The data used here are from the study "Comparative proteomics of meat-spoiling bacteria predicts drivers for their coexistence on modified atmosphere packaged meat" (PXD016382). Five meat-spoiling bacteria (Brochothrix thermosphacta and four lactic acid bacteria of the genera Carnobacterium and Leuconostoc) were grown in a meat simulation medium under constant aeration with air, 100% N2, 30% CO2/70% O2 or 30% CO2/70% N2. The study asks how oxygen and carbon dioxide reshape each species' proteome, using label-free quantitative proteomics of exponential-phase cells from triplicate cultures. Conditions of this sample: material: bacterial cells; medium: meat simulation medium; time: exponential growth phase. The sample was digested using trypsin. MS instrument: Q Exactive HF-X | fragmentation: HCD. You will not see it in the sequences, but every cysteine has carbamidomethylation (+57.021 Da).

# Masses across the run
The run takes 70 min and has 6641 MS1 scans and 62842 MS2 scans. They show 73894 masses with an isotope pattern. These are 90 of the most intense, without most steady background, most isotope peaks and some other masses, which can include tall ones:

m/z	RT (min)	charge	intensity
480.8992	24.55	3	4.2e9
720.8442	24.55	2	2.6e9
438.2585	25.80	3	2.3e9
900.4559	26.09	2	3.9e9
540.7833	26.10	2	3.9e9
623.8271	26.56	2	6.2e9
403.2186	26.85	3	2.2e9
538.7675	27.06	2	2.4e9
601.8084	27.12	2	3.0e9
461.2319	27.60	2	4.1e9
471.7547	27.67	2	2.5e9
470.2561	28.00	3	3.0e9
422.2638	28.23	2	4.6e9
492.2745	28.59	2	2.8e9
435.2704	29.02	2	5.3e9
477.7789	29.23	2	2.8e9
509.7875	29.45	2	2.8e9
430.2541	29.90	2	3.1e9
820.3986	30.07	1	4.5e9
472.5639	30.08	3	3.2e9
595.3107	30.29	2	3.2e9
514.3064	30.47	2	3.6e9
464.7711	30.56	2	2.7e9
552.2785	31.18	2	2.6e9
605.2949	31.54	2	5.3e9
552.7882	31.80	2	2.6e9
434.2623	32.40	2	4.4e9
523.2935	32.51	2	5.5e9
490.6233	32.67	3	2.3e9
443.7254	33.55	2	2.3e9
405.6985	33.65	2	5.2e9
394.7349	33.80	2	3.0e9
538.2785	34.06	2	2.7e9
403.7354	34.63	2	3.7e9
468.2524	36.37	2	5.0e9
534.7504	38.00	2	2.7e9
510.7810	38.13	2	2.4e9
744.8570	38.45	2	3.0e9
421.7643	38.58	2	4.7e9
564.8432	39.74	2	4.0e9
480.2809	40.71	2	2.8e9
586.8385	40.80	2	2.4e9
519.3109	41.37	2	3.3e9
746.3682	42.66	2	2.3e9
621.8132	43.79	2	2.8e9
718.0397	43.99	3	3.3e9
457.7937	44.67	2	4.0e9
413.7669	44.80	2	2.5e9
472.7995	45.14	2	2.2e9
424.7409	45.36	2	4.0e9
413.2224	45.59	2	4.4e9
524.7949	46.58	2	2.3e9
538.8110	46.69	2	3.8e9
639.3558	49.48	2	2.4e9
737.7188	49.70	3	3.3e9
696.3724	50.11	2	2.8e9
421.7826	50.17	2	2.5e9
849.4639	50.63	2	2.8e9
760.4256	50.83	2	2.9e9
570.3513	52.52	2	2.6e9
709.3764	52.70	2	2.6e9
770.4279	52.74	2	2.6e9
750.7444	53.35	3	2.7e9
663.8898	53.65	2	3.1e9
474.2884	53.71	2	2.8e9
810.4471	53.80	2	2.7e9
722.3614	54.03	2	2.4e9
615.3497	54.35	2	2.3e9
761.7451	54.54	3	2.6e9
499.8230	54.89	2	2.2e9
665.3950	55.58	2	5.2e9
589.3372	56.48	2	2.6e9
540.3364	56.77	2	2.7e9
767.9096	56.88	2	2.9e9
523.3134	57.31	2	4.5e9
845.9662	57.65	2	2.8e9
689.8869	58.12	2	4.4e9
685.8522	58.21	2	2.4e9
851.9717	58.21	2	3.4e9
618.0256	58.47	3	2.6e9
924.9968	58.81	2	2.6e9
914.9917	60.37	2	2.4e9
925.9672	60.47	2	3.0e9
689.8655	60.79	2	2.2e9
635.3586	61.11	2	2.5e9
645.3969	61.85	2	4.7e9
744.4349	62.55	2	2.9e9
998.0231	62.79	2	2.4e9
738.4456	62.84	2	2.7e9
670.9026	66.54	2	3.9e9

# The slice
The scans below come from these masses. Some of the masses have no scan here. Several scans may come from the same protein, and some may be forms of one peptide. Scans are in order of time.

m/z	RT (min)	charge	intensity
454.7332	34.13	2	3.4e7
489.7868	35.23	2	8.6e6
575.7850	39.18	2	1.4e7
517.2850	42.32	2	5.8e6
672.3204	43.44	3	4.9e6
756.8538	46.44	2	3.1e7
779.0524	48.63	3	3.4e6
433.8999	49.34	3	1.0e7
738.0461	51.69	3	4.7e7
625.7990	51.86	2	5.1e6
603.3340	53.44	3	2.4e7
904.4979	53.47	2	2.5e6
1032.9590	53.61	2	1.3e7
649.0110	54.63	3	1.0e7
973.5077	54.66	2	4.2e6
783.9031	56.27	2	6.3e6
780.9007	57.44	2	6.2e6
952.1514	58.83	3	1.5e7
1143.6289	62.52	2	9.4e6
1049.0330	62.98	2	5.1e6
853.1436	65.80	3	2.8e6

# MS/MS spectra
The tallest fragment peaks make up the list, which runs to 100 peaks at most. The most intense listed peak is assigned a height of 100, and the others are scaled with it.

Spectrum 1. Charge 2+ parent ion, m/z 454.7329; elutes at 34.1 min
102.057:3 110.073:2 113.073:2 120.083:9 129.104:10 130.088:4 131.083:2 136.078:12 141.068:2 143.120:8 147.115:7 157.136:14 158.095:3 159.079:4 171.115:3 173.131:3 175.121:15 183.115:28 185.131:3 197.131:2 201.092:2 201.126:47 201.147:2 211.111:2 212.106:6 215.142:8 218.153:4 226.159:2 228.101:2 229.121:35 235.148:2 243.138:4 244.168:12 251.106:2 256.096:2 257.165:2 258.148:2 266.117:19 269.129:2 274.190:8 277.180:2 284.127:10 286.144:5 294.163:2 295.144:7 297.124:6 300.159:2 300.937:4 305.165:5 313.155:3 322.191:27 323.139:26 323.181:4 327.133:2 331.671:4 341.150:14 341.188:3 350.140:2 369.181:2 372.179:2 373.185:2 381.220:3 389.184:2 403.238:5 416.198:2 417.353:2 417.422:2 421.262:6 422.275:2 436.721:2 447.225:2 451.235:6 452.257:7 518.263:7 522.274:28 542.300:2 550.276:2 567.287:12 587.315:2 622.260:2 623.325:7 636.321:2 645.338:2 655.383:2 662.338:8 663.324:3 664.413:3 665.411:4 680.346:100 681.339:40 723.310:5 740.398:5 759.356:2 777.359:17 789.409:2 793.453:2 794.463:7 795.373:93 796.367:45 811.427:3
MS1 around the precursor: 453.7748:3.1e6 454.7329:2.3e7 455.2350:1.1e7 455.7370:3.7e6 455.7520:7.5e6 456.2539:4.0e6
Fragment assignments:
175.121,y1
322.191,y2
451.235,y3
522.274,y4
623.325,y5
680.346,y6
795.373,y7
229.121,b2
286.144,b3
158.095,y1-NH3
305.165,y2-NH3
662.338,y6-H2O
663.324,y6-NH3
331.671,y6-H2O²⁺
777.359,y7-H2O
389.184,y7-H2O²⁺
211.111,b2-H2O
369.181,b4-H2O
201.126,a2
258.148,a3
131.083,internal-GT-CO
141.068,internal-GT-H2O
159.079,internal-GT
102.057,Imm-E
120.083,Imm-F
Call: IDGTAEFR (prob. 0.99)

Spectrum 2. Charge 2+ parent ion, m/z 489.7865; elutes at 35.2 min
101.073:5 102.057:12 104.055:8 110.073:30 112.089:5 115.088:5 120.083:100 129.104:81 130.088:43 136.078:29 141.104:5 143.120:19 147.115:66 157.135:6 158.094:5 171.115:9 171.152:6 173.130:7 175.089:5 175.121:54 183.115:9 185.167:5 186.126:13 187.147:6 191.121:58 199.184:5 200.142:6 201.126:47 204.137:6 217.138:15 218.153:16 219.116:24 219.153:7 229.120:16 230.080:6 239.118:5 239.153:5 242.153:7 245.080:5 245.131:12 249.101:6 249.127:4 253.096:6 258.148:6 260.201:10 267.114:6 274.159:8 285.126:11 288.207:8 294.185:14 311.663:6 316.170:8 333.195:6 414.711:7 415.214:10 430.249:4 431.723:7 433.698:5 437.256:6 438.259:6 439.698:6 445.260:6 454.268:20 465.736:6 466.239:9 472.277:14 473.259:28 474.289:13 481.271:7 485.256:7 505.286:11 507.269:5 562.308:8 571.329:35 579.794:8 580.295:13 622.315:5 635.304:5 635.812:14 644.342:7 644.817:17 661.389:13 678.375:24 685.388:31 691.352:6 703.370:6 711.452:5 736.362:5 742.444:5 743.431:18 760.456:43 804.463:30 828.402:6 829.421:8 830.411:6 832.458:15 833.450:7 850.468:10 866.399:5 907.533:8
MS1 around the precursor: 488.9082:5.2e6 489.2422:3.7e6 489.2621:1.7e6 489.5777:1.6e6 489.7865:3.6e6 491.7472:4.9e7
Fragment assignments:
147.115,y1
294.185,y2
505.286,y4
661.389,y5
760.456,y6
907.533,y7
454.268,y7²⁺
219.116,b2
474.289,b4
685.388,b6
832.458,b7
129.104,y1-H2O
130.088,y1-NH3
743.431,y6-NH3
191.121,a2
804.463,a7
481.271,parent-NH3²⁺
112.089,Imm-R-NH3
120.083,Imm-F
Call: AFVRPNFK (prob. 0.99)

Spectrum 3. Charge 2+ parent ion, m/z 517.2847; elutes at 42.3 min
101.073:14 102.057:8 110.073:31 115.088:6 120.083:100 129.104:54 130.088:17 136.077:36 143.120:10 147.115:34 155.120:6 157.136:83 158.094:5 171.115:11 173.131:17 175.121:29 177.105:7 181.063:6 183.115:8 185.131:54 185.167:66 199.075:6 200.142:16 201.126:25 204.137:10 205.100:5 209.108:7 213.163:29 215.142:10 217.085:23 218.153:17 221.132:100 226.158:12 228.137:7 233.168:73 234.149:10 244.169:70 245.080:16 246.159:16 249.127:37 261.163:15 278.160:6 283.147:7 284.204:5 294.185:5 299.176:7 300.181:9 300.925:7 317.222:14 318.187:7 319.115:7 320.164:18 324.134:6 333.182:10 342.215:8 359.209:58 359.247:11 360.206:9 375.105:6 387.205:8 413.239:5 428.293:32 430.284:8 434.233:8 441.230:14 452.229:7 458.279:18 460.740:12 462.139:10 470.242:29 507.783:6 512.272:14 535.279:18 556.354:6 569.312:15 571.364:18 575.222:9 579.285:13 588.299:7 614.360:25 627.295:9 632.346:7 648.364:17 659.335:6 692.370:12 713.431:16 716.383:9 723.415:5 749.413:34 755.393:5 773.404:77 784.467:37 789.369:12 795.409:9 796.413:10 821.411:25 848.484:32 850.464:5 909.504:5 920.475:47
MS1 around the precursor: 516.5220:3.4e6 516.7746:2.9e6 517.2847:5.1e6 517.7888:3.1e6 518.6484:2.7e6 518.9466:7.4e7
Fragment assignments:
147.115,y1
333.182,y3
470.242,y4
569.312,y5
716.383,y6
773.404,y7
387.205,y7²⁺
920.475,y8
460.740,y8²⁺
261.163,b2
318.187,b3
129.104,y1-H2O
130.088,y1-NH3
452.229,y4-H2O
755.393,y7-H2O
233.168,a2
324.134,internal-HAD
441.230,internal-GFVH
110.073,Imm-H
120.083,Imm-F
Call: IFGFVHADK (prob. 0.85) / IFGFVHDAK (prob. 0.15)
Two adjacent residues could be the other way round.
Further peaks fit a co-eluting peptide: NLKPSQAYDHLYDSAIAR, charge 4, m/z 516.27; its peaks: y1 175.121, b2 228.137, y2 246.159, y3 359.247, y4 430.284, y6 632.346, y7 795.409

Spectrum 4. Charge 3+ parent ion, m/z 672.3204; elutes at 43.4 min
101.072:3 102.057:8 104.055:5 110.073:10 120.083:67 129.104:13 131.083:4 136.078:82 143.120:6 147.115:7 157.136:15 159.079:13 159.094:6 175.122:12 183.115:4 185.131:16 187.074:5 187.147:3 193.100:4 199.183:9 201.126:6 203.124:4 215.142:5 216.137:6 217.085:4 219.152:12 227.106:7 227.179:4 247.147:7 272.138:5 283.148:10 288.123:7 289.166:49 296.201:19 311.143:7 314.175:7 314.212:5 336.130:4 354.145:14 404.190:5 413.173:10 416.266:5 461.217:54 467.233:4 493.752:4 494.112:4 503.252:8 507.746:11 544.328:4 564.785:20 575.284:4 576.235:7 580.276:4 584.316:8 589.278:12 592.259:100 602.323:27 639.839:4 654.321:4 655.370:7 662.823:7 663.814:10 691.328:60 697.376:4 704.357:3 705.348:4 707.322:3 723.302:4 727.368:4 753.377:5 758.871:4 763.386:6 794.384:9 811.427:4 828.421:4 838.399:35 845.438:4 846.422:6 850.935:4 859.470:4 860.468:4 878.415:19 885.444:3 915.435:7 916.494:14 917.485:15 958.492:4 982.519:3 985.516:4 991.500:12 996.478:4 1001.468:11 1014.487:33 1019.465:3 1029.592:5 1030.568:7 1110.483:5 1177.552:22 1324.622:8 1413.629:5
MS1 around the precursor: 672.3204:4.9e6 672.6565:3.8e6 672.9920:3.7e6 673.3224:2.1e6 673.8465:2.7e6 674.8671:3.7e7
Fragment assignments:
175.122,y1
289.166,y2
404.190,y3
461.217,y4
592.259,y5
691.328,y6
838.399,y7
1001.468,y8
1413.629,y12
707.322,y12²⁺
159.079,b2
288.123,b3
503.252,b5
602.323,b6
828.421,b8
885.444,b9
1014.487,b10
507.746,b10²⁺
1177.552,b11
589.278,b11²⁺
1324.622,b12
272.138,y2-NH3
584.316,b6-H2O
996.478,b10-H2O
580.276,b11-H2O²⁺
131.083,a2
187.074,internal-GE
216.137,internal-SK
217.085,internal-ES
219.152,internal-FV-CO
227.106,internal-PE
247.147,internal-FV
283.148,internal-YF-CO
311.143,internal-YF
413.173,internal-PEGE
576.235,internal-PEGEY
102.057,Imm-E
104.055,Imm-M
120.083,Imm-F
136.078,Imm-Y
Call: TGESKVPEGEYFVMGDNR (prob. 0.99)

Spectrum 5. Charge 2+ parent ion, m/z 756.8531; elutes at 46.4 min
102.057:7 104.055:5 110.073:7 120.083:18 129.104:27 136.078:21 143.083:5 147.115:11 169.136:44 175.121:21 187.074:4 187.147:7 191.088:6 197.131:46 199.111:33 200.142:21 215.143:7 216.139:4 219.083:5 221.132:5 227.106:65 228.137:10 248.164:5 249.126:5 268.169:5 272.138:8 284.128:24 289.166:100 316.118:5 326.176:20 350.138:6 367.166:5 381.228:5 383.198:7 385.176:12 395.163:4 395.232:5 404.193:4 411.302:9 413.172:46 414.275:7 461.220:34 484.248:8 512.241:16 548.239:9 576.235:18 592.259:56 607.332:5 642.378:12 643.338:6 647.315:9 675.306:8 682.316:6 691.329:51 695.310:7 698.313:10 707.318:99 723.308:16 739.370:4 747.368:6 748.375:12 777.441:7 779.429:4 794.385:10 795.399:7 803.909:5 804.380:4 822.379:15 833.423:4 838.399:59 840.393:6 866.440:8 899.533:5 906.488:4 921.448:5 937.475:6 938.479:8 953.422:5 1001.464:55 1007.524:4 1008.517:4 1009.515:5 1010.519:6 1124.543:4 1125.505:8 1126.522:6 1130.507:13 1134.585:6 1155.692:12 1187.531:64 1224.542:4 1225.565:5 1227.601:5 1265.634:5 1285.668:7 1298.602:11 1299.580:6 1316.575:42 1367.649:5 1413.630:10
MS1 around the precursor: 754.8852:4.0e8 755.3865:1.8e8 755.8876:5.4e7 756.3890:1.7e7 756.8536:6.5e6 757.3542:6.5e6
Against scan 4, this peptide measures about 502.25 Da lighter. Shared peaks include scan 4's y3, y4, y5, y6, y7, y8, y12 and y12²⁺. Moved by the same mass: that scan's b8 to 326.176 (b3 here), b9 to 383.198 (b4 here), b10 to 512.241 (b5 here), b11 to 675.306 (b6 here), b12 to 822.379 (b7 here).
Fragment assignments:
175.121,y1
289.166,y2
404.193,y3
461.220,y4
592.259,y5
691.329,y6
838.399,y7
1001.464,y8
1130.507,y9
1187.531,y10
1316.575,y11
1413.630,y12
707.318,y12²⁺
197.131,b2
326.176,b3
383.198,b4
512.241,b5
675.306,b6
822.379,b7
921.448,b8
1224.542,b11
272.138,y2-NH3
698.313,y12-H2O²⁺
169.136,a2
484.248,a5
647.315,a6
794.385,a7
187.074,internal-EG
199.111,internal-PE-CO
227.106,internal-PE
284.128,internal-PEG
316.118,internal-EGE
350.138,internal-GEY
413.172,internal-PEGE
576.235,internal-PEGEY
723.308,internal-PEGEYF
102.057,Imm-E
104.055,Imm-M
120.083,Imm-F
136.078,Imm-Y
Call: VPEGEYFVMGDNR (prob. 0.99)

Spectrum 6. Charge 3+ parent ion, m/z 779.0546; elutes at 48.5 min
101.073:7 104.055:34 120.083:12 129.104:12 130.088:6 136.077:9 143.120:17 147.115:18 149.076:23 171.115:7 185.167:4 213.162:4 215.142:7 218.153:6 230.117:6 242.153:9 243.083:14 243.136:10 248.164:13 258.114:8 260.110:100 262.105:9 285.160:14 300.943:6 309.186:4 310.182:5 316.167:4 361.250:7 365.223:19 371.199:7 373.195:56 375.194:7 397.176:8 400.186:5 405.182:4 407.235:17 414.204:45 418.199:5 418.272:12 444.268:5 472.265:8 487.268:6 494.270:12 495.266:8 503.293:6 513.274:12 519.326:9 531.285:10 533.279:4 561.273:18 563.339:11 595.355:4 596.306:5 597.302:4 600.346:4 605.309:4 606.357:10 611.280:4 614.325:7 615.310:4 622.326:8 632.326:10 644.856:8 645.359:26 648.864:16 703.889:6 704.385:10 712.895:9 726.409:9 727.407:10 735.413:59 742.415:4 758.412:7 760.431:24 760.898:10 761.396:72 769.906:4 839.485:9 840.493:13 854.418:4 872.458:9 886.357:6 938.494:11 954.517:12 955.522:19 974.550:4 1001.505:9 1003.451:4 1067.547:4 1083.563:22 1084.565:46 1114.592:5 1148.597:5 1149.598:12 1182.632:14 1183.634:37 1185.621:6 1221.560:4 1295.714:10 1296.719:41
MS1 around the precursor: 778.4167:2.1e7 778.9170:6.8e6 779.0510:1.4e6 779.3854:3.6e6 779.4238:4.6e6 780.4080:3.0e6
Fragment assignments:
147.115,y1
600.346,y5
758.412,y7
872.458,y8
1001.505,y9
1114.592,y10
1185.621,y11
1003.451,b8
1221.560,b10
611.280,b10²⁺
129.104,y1-H2O
130.088,y1-NH3
371.199,y7-NH3²⁺
101.073,Imm-Q
120.083,Imm-F
136.077,Imm-Y
Call: GNQQFHYQFALENGTLNPEK (prob. 0.90)

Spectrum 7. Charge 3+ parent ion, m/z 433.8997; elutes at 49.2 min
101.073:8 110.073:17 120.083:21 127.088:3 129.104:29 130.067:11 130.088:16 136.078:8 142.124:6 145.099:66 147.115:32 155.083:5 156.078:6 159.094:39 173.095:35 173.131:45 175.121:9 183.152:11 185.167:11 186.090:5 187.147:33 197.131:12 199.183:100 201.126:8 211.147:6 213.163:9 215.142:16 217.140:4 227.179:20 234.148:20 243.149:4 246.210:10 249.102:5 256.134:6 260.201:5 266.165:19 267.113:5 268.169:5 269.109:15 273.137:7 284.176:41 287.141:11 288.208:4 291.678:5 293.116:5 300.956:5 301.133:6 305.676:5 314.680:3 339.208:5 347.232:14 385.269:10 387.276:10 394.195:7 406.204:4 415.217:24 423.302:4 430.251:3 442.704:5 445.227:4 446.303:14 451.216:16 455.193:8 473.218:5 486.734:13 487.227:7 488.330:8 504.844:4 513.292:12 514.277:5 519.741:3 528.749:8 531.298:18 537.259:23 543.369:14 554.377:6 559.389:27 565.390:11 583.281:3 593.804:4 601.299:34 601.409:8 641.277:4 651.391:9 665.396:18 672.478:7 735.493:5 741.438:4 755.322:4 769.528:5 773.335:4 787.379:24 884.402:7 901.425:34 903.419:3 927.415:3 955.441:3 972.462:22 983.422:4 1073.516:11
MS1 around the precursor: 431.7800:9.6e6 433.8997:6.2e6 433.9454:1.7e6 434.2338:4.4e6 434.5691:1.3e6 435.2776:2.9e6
Fragment assignments:
147.115,y1
284.176,y2
415.217,y3
601.299,y4
787.379,y5
394.195,y5²⁺
901.425,y6
451.216,y6²⁺
972.462,y7
486.734,y7²⁺
1073.516,y8
537.259,y8²⁺
593.804,y9²⁺
227.179,b2
129.104,y1-H2O
130.088,y1-NH3
266.165,y2-H2O
884.402,y6-NH3
442.704,y6-NH3²⁺
955.441,y7-NH3
528.749,y8-NH3²⁺
199.183,a2
287.141,internal-TAN
455.193,internal-WMH
473.218,internal-TANW
641.277,internal-WWMH
110.073,Imm-H
159.094,Imm-W
Call: IITANWWMHK (prob. 0.99)

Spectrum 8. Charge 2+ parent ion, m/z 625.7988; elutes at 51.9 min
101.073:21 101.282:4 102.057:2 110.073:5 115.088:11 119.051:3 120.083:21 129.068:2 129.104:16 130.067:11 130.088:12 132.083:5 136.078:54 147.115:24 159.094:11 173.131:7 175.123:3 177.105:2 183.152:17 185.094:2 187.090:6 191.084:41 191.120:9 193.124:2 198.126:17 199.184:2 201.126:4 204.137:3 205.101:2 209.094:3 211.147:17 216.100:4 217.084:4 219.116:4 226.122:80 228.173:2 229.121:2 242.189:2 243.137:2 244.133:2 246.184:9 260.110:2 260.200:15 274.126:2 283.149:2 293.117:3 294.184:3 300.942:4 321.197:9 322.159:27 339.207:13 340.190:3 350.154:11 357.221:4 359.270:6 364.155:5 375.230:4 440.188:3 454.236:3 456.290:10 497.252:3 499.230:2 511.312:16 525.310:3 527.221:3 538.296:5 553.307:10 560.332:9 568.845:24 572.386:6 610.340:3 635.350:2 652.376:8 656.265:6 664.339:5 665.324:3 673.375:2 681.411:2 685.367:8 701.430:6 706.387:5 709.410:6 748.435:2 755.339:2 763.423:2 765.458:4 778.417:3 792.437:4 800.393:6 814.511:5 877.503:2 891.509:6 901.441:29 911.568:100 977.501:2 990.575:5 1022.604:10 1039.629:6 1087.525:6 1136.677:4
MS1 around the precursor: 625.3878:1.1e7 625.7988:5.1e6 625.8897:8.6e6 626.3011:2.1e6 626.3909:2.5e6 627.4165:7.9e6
Fragment assignments:
147.115,y1
246.184,y2
375.230,y3
538.296,y4
685.367,y5
800.393,y6
901.441,y7
1087.525,y8
350.154,b2
129.104,y1-H2O
130.088,y1-NH3
228.173,y2-H2O
357.221,y3-H2O
322.159,a2
364.155,internal-TDF
440.188,internal-FYE
527.221,internal-TDFY
102.057,Imm-E
120.083,Imm-F
136.078,Imm-Y
159.094,Imm-W
Call: YWTDFYEVK (prob. 0.99)
Further peaks fit a co-eluting peptide: IPQPLENVVLK, charge 2, m/z 625.39; its peaks: b2 211.147, y2 260.200, b3 339.207, y3 359.270, y5 572.386, y6 701.430, b7 792.437, y7 814.511, b8 891.509, y8 911.568, b9 990.575, y9 1039.629, y10 1136.677

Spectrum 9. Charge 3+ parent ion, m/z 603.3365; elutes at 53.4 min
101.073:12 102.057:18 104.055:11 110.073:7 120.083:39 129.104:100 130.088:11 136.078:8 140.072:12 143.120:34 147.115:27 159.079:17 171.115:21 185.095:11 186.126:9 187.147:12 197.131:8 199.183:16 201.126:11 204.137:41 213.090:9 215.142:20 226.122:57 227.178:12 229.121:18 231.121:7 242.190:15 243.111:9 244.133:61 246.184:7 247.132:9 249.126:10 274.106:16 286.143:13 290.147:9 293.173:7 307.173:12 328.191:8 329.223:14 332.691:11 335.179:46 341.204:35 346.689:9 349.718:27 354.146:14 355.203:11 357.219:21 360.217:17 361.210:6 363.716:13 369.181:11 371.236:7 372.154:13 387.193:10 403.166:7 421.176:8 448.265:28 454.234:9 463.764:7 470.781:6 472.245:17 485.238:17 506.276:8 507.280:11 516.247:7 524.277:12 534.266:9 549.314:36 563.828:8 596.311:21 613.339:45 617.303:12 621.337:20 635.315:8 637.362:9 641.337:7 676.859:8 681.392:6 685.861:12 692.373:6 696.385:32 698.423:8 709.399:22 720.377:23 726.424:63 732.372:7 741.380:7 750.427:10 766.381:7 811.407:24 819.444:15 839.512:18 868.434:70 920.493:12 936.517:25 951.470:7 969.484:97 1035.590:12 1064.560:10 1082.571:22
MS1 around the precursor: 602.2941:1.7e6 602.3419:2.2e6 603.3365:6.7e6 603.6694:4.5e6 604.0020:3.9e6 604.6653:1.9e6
Fragment assignments:
147.115,y1
204.137,y2
335.179,y3
448.265,y4
549.314,y5
696.385,y6
811.407,y7
868.434,y8
969.484,y9
1082.571,y10
242.190,b2
371.236,b3
613.339,b5
307.173,b5²⁺
726.424,b6
363.716,b6²⁺
839.512,b7
470.781,b8²⁺
129.104,y1-H2O
130.088,y1-NH3
186.126,y2-H2O
951.470,y9-H2O
1064.560,y10-H2O
596.311,b5-NH3
709.399,b6-NH3
355.203,b6-NH3²⁺
621.337,b11-H2O²⁺
159.079,internal-TG
187.147,internal-LT-CO
197.131,internal-LT-H2O
199.183,internal-LL-CO
215.142,internal-LT
227.178,internal-LL
243.111,internal-NQ
249.126,internal-FT
274.106,internal-TGD
354.146,internal-ENQ-H2O
372.154,internal-ENQ
387.193,internal-LTGD
421.176,internal-TGDF
101.073,Imm-Q
102.057,Imm-E
104.055,Imm-M
120.083,Imm-F
Call: LKENQLLTGDFTLMGK (prob. 0.99)
Further peaks fit a co-eluting peptide: GIVGEIIYVDK, charge 2, m/z 603.35; its peaks: b2 171.115, y3 361.210, y4 524.277, y5 637.362, y8 936.517, y9 1035.590

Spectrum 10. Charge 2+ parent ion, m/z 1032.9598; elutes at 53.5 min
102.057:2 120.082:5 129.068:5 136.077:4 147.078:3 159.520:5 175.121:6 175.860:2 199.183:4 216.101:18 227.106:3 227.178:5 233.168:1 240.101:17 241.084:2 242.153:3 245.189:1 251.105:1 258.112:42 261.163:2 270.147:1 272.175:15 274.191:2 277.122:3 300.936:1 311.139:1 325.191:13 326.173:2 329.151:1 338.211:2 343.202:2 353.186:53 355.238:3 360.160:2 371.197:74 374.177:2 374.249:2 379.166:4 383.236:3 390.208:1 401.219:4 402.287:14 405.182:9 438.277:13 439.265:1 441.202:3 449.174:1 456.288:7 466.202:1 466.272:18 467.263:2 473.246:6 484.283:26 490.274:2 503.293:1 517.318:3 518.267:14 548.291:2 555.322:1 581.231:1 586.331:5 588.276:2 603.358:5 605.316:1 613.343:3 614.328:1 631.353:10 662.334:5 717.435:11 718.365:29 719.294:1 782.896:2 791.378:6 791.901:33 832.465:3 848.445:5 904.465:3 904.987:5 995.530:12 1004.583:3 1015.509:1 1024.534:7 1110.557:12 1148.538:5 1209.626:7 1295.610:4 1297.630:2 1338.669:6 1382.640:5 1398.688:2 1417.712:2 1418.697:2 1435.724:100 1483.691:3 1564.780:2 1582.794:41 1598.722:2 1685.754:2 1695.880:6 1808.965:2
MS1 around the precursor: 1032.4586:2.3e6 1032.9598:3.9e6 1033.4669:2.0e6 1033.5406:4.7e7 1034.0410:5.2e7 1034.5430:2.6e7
Fragment assignments:
175.121,y1
272.175,y2
401.219,y3
548.291,y4
662.334,y5
791.378,y6
904.465,y7
1148.538,y9
1295.610,y10
1382.640,y11
1483.691,y12
1598.722,y13
1685.754,y14
216.101,b2
379.166,b3
466.202,b4
581.231,b5
449.174,b4-NH3
102.057,Imm-E
120.082,Imm-F
136.077,Imm-Y
Call: TNYSDTSFDEIENFEPR at M+1 (prob. 0.90)

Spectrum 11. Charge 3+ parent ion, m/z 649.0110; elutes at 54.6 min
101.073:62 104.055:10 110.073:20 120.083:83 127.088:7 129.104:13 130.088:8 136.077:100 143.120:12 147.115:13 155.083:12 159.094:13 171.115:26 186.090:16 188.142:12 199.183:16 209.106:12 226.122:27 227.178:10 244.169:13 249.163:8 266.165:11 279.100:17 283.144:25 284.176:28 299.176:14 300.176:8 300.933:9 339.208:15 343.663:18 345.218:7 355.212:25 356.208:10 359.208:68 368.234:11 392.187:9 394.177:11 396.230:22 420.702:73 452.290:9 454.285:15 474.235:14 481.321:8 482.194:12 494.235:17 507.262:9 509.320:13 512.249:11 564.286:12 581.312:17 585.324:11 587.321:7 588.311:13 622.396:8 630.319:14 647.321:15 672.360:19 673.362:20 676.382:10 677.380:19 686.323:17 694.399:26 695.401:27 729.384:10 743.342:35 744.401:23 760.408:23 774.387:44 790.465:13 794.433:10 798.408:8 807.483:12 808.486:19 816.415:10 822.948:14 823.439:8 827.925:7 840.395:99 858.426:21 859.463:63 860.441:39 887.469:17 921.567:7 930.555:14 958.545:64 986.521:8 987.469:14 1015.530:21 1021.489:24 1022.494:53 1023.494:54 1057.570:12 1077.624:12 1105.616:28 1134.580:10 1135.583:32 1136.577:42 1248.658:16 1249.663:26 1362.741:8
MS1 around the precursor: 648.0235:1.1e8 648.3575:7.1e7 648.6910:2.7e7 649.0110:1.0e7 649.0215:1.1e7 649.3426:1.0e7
Fragment assignments:
359.208,y3
474.235,y4
686.323,y6
343.663,y6²⁺
743.342,y7
840.395,y8
420.702,y8²⁺
987.469,y9
494.235,y9²⁺
647.321,b5
760.408,b6
958.545,b8
1105.616,b9
930.555,a8
1077.624,a9
482.194,internal-PGPDD
120.083,Imm-F
Call: IDRFDIVVFPGPDDPSR (prob. 0.99)
Further peaks fit a co-eluting peptide: LGQGPQIIIYDASMVAHK, charge 3, m/z 647.69; its peaks: y1 147.115, b2 171.115, y2 284.176, b3 299.176, y3 355.212, y4 454.285, b6 581.312, y5 585.324, y6 672.360, b7 694.399, b8 807.483, y8 858.426, y9 1021.489, y10 1134.580

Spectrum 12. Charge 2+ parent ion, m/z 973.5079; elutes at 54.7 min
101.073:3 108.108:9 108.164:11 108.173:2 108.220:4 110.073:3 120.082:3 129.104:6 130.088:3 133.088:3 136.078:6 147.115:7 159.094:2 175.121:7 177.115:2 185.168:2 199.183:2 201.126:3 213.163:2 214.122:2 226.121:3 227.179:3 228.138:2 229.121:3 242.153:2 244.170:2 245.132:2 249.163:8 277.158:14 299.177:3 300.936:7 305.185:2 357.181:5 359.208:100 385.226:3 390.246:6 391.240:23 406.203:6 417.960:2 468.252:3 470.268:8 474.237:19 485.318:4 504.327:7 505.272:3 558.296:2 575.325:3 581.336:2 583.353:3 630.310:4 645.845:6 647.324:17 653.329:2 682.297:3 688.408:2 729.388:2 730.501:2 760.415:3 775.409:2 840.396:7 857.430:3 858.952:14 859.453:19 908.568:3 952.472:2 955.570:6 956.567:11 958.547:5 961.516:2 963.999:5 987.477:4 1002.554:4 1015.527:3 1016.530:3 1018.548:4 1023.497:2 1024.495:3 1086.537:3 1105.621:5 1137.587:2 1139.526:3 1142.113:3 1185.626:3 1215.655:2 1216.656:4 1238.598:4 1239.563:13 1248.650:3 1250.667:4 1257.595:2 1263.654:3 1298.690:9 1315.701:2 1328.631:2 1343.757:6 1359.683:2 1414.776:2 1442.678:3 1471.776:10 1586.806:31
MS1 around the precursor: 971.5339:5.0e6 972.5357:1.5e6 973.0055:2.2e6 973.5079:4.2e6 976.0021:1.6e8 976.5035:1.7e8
Fragment assignments:
175.121,y1
359.208,y3
474.237,y4
840.396,y8
1086.537,y10
1298.690,y12
858.952,y15²⁺
229.121,b2
385.226,b3
647.324,b5
760.415,b6
958.547,b8
1105.621,b9
1471.776,b13
1586.806,b14
201.126,a2
963.999,parent-H2O²⁺
185.168,internal-IV-CO
213.163,internal-IV
245.132,internal-FP
120.082,Imm-F
859.453,y15²⁺ isotope
Call: IDRFDIVVFPGPDDPSR at M+1 (prob. 0.99)

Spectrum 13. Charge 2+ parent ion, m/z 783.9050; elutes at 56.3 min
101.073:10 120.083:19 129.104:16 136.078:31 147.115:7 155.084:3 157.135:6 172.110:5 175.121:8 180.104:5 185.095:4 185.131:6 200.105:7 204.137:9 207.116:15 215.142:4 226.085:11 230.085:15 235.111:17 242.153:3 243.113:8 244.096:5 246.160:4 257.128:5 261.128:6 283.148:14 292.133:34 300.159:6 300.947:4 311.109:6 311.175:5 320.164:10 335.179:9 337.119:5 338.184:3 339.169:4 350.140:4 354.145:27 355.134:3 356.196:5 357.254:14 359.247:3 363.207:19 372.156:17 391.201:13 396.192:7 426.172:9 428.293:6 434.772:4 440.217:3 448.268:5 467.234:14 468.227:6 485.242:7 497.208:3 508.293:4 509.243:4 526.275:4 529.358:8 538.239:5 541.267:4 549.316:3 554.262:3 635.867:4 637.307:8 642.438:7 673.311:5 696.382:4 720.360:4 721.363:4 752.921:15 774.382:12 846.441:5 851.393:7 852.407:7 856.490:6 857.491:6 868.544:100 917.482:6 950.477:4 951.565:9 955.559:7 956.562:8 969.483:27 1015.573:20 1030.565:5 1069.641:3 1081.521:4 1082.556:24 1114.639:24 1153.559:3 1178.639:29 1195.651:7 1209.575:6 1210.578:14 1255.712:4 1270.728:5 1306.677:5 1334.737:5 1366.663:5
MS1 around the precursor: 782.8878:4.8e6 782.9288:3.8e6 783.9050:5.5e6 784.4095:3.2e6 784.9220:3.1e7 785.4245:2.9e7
Relative to scan 9, this peptide measures about 241.19 Da lighter. Shared peaks include that scan's y1, y2, y3, y4, y5, y6 and y9. Shifted by that mass: that scan's b5 to 372.156 (b3 here), b6 to 485.242 (b4 here).
Fragment assignments:
147.115,y1
204.137,y2
335.179,y3
448.268,y4
549.316,y5
696.382,y6
969.483,y9
1195.651,y11
244.096,b2
372.156,b3
485.242,b4
129.104,y1-H2O
1178.639,y11-NH3
1306.677,y12-NH3
226.085,b2-H2O
354.145,b3-H2O
355.134,b3-NH3
467.234,b4-H2O
101.073,Imm-Q
120.083,Imm-F
Call: ENQLLTGDFTLMGK (prob. 0.99)
Further peaks fit a co-eluting peptide: QAGVGAMVMSEISER, charge 2, m/z 782.89; its peaks: y1 175.121, b2 200.105, b3 257.128, b4 356.196, y3 391.201, y6 720.360, y8 950.477, y9 1081.521, y11 1209.575

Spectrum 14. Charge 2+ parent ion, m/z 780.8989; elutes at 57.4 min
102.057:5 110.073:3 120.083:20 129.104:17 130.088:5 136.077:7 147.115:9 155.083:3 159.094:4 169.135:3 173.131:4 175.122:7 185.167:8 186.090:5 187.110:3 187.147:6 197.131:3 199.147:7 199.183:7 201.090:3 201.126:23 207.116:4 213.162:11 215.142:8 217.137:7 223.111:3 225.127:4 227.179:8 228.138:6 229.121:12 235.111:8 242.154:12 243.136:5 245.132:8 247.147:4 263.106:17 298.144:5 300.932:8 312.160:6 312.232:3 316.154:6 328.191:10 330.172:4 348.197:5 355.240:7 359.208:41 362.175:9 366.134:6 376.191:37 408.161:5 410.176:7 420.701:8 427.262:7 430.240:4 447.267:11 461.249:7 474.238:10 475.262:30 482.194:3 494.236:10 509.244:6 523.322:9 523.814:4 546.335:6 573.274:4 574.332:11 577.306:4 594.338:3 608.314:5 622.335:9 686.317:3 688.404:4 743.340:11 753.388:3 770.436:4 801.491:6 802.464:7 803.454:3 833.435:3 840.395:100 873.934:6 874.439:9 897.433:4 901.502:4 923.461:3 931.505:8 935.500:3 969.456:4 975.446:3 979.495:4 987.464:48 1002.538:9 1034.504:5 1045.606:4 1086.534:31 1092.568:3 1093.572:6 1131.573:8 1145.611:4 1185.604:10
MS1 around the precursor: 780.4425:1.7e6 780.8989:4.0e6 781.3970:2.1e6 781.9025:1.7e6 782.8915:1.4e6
Compared with scan 11, the neutral mass is about 384.23 Da lighter. The peaks in common include that scan's y3, y4, y6, y7, y8, y8²⁺, y9 and y9²⁺.
Fragment assignments:
175.122,y1
359.208,y3
474.238,y4
686.317,y6
743.340,y7
840.395,y8
420.701,y8²⁺
987.464,y9
494.236,y9²⁺
1086.534,y10
1185.604,y11
263.106,b2
376.191,b3
475.262,b4
574.332,b5
969.456,y9-H2O
235.111,a2
348.197,a3
447.267,a4
546.335,a5
155.083,internal-PG
185.167,internal-IV-CO
199.147,internal-VV
201.126,internal-DI-CO
213.162,internal-IV
217.137,internal-FP-CO
229.121,internal-DI
245.132,internal-FP
247.147,internal-VF
312.232,internal-IVV
328.191,internal-DIV
427.262,internal-DIVV
482.194,internal-PGPDD
120.083,Imm-F
Call: FDIVVFPGPDDPSR (prob. 0.99)

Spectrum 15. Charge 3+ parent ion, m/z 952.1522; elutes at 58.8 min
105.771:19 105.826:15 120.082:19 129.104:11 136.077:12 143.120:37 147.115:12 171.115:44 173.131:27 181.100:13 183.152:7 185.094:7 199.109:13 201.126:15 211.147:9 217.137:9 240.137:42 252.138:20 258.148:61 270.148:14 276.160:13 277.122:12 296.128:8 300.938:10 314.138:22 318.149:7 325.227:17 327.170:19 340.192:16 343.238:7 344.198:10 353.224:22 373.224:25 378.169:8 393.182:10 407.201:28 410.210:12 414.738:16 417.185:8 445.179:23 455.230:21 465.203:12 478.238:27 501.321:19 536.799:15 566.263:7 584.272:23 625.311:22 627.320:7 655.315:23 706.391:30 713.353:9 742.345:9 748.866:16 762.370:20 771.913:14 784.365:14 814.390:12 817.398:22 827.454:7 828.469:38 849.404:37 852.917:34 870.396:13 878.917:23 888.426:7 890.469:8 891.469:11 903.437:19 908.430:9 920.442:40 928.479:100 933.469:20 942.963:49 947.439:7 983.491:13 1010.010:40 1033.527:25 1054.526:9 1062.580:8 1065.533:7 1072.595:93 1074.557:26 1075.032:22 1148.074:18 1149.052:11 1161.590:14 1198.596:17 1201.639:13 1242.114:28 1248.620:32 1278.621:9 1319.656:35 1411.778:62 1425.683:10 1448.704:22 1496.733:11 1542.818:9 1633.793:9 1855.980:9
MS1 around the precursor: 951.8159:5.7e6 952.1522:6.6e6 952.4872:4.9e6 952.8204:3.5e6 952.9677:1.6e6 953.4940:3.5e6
Fragment assignments:
373.224,y3
501.321,y4
828.469,y7
414.738,y7²⁺
1072.595,y9
536.799,y9²⁺
1201.639,y10
1411.778,y12
706.391,y12²⁺
1542.818,y13
771.913,y13²⁺
928.479,y16²⁺
1010.010,y17²⁺
1148.074,y19²⁺
1198.596,y20²⁺
1242.114,y21²⁺
171.115,b2
258.148,b3
1065.533,y18-H2O²⁺
240.137,b3-H2O
353.224,b4-H2O
143.120,a2
173.131,internal-LS-CO
181.100,internal-PT-H2O
183.152,internal-PL-CO
185.094,internal-PS
199.109,internal-PT
201.126,internal-LS
211.147,internal-PL
277.122,internal-FE
296.128,internal-PSE-H2O
314.138,internal-PSE
340.192,internal-PLE
378.169,internal-TFE
445.179,internal-PSEM
465.203,internal-STFE
120.082,Imm-F
136.077,Imm-Y
Call: GLSISTFEYPSEMPLEPFPTEKPTR at M+1 (prob. 0.99)

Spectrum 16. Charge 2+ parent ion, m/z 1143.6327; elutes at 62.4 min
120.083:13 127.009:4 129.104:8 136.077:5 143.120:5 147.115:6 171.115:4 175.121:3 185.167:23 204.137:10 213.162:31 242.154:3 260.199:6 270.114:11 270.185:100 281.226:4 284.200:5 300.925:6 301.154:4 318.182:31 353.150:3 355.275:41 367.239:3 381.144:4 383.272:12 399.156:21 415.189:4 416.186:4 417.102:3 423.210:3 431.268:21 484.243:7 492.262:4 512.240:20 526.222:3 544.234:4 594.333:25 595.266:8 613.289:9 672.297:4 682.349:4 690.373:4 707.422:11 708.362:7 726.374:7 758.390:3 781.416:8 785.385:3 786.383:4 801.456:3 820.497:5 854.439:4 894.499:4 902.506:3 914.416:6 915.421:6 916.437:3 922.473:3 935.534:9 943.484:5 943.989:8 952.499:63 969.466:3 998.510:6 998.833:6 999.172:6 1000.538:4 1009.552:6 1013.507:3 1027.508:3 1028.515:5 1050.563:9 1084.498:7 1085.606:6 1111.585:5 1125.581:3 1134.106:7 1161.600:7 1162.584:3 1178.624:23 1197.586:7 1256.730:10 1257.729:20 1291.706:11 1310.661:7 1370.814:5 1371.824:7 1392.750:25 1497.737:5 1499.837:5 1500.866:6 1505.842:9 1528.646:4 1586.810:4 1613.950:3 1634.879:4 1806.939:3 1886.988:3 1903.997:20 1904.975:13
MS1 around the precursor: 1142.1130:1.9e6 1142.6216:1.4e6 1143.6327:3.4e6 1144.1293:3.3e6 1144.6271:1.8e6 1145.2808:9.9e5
Fragment assignments:
147.115,y1
204.137,y2
318.182,y3
431.268,y4
594.333,y5
707.422,y6
820.497,y7
935.534,y8
1050.563,y9
1178.624,y10
1291.706,y11
1392.750,y12
1505.842,y13
1634.879,y14
1806.939,y16
1903.997,y17
952.499,y17²⁺
213.162,b2
270.185,b3
383.272,b4
781.416,b8
894.499,b9
129.104,y1-H2O
301.154,y3-NH3
1161.600,y10-NH3
943.484,y17-H2O²⁺
943.989,y17-NH3²⁺
1000.538,y18-NH3²⁺
185.167,a2
355.275,a4
143.120,internal-IG-CO
171.115,internal-IG
242.154,internal-IQ
270.114,internal-PGD
284.200,internal-IGL
399.156,internal-PGDE
415.189,internal-GDEI
512.240,internal-PGDEI
613.289,internal-PGDEIT
136.077,Imm-Y
Call: VIGLPGDEITIQDDILYINGK (prob. 0.99)

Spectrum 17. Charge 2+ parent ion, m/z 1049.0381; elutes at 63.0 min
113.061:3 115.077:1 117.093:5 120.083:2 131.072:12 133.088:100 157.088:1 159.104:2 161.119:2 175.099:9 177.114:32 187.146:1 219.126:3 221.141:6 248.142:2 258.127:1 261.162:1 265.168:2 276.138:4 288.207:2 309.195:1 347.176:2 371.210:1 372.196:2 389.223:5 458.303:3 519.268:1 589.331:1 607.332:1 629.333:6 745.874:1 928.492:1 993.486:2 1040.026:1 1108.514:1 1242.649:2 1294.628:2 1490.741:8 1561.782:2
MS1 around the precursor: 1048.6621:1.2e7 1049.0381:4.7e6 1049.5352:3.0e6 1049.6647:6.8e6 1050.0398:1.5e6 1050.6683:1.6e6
Fragment assignments:
458.303,y4
993.486,y9
1108.514,y10
1294.628,y12
1490.741,y14
745.874,y14²⁺
1561.782,y15
276.138,b2
389.223,b3
607.332,b5
258.127,b2-H2O
371.210,b3-H2O
372.196,b3-NH3
519.268,b4-NH3
248.142,a2
1040.026,parent-H2O²⁺
120.083,Imm-F
Call: QFLFAPVSVDGESMMPTLK (prob. 0.90)

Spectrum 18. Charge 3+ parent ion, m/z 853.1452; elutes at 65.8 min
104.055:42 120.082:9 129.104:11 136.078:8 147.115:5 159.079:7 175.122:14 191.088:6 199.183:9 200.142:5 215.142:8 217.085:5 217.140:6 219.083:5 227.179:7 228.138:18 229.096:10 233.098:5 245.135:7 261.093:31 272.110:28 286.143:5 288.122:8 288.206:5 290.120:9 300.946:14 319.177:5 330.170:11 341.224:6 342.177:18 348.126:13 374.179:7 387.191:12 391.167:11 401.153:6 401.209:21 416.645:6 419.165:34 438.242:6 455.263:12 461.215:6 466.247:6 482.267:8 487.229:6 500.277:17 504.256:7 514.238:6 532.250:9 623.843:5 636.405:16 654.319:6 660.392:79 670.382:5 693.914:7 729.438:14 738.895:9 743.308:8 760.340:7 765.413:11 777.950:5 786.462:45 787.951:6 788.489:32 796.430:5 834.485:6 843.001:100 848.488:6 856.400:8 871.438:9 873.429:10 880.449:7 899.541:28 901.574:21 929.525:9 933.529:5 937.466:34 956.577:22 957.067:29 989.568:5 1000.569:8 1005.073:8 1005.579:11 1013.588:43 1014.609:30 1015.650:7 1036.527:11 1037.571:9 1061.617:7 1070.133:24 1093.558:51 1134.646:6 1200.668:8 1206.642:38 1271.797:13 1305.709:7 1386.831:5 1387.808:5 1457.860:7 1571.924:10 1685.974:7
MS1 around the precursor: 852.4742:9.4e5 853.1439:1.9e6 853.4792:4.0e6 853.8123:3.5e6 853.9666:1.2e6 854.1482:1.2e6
Fragment assignments:
175.122,y1
288.206,y2
660.392,y5
788.489,y6
901.574,y7
1271.797,y11
636.405,y11²⁺
1386.831,y12
693.914,y12²⁺
1457.860,y13
729.438,y13²⁺
1571.924,y14
786.462,y14²⁺
843.001,y15²⁺
899.541,y16²⁺
1013.588,y18²⁺
1070.133,y19²⁺
1134.646,y20²⁺
159.079,b2
290.120,b3
419.165,b4
532.250,b5
760.340,b7
873.429,b8
777.950,y14-NH3²⁺
834.485,y15-NH3²⁺
1005.073,y18-NH3²⁺
1061.617,y19-NH3²⁺
272.110,b3-H2O
401.153,b4-H2O
514.238,b5-H2O
743.308,b7-NH3
856.400,b8-NH3
391.167,a4
504.256,a5
191.088,internal-SM-CO
199.183,internal-II-CO
200.142,internal-LN-CO
219.083,internal-SM
227.179,internal-II
228.138,internal-LN
229.096,internal-NN
233.098,internal-ME-CO
261.093,internal-ME
341.224,internal-NII
348.126,internal-SME
374.179,internal-MEL
461.215,internal-SMEL
104.055,Imm-M
120.082,Imm-F
1005.579,y18-NH3²⁺ isotope
Call: ASMELNNIINADGSLLLKPFQLR (prob. 0.99)
Further peaks fit a co-eluting peptide: LTDAVLGVGDWLFSGR, charge 2, m/z 853.46; its peaks: b2 215.142, y3 319.177, b3 330.170, b4 401.209, y4 466.247, b5 500.277, b7 670.382, y6 765.413, y7 880.449, y8 937.466, y10 1093.558, y11 1206.642, y12 1305.709

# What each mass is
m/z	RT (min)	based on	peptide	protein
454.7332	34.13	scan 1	IDGTAEFR	lepB
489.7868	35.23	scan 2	AFVRPNFK	YceG family protein (A0AAW9JY96)
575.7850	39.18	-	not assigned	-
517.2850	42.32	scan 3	IFGFVHADK	lepB
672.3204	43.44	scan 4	TGESKVPEGEYFVMGDNR	lepB
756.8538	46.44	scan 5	VPEGEYFVMGDNR	lepB
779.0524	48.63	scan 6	GNQQFHYQFALENGTLNPEK	YceG family protein (A0AAW9JY96)
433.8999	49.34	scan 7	IITANWWMHK	YceG family protein (A0AAW9JY96)
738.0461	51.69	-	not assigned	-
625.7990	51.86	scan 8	YWTDFYEVK	YceG family protein (A0AAW9JY96)
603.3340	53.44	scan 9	LKENQLLTGDFTLMGK	lepB
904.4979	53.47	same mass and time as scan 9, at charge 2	LKENQLLTGDFTLMGK	lepB
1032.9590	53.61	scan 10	TNYSDTSFDEIENFEPR at M+1	lepB
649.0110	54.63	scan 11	IDRFDIVVFPGPDDPSR	lepB
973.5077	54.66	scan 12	IDRFDIVVFPGPDDPSR at M+1	lepB
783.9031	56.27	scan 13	ENQLLTGDFTLMGK	lepB
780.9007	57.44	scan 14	FDIVVFPGPDDPSR	lepB
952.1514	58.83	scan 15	GLSISTFEYPSEMPLEPFPTEKPTR at M+1	YceG family protein (A0AAW9JY96)
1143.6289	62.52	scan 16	VIGLPGDEITIQDDILYINGK	lepB
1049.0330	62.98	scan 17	QFLFAPVSVDGESMMPTLK	lepB
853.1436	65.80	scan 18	ASMELNNIINADGSLLLKPFQLR	YceG family protein (A0AAW9JY96)

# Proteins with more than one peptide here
- Scans 1, 3, 4, 5, 9, 10, 11, 12, 13, 14, 16 and 17: 11 peptides of Signal peptidase I (lepB, A0AAW9JVG0). These scans cover residues 4-20, 62-80, 93-109, 115-135, 149-182 and 190-206 of its 221 residues.
- Scans 2, 6, 7, 8, 15 and 18: 6 peptides of YceG family protein (RAK27_13150, A0AAW9JY96). These scans cover residues 224-248, 256-278, 302-309, 334-342 and 362-391 of its 541 residues.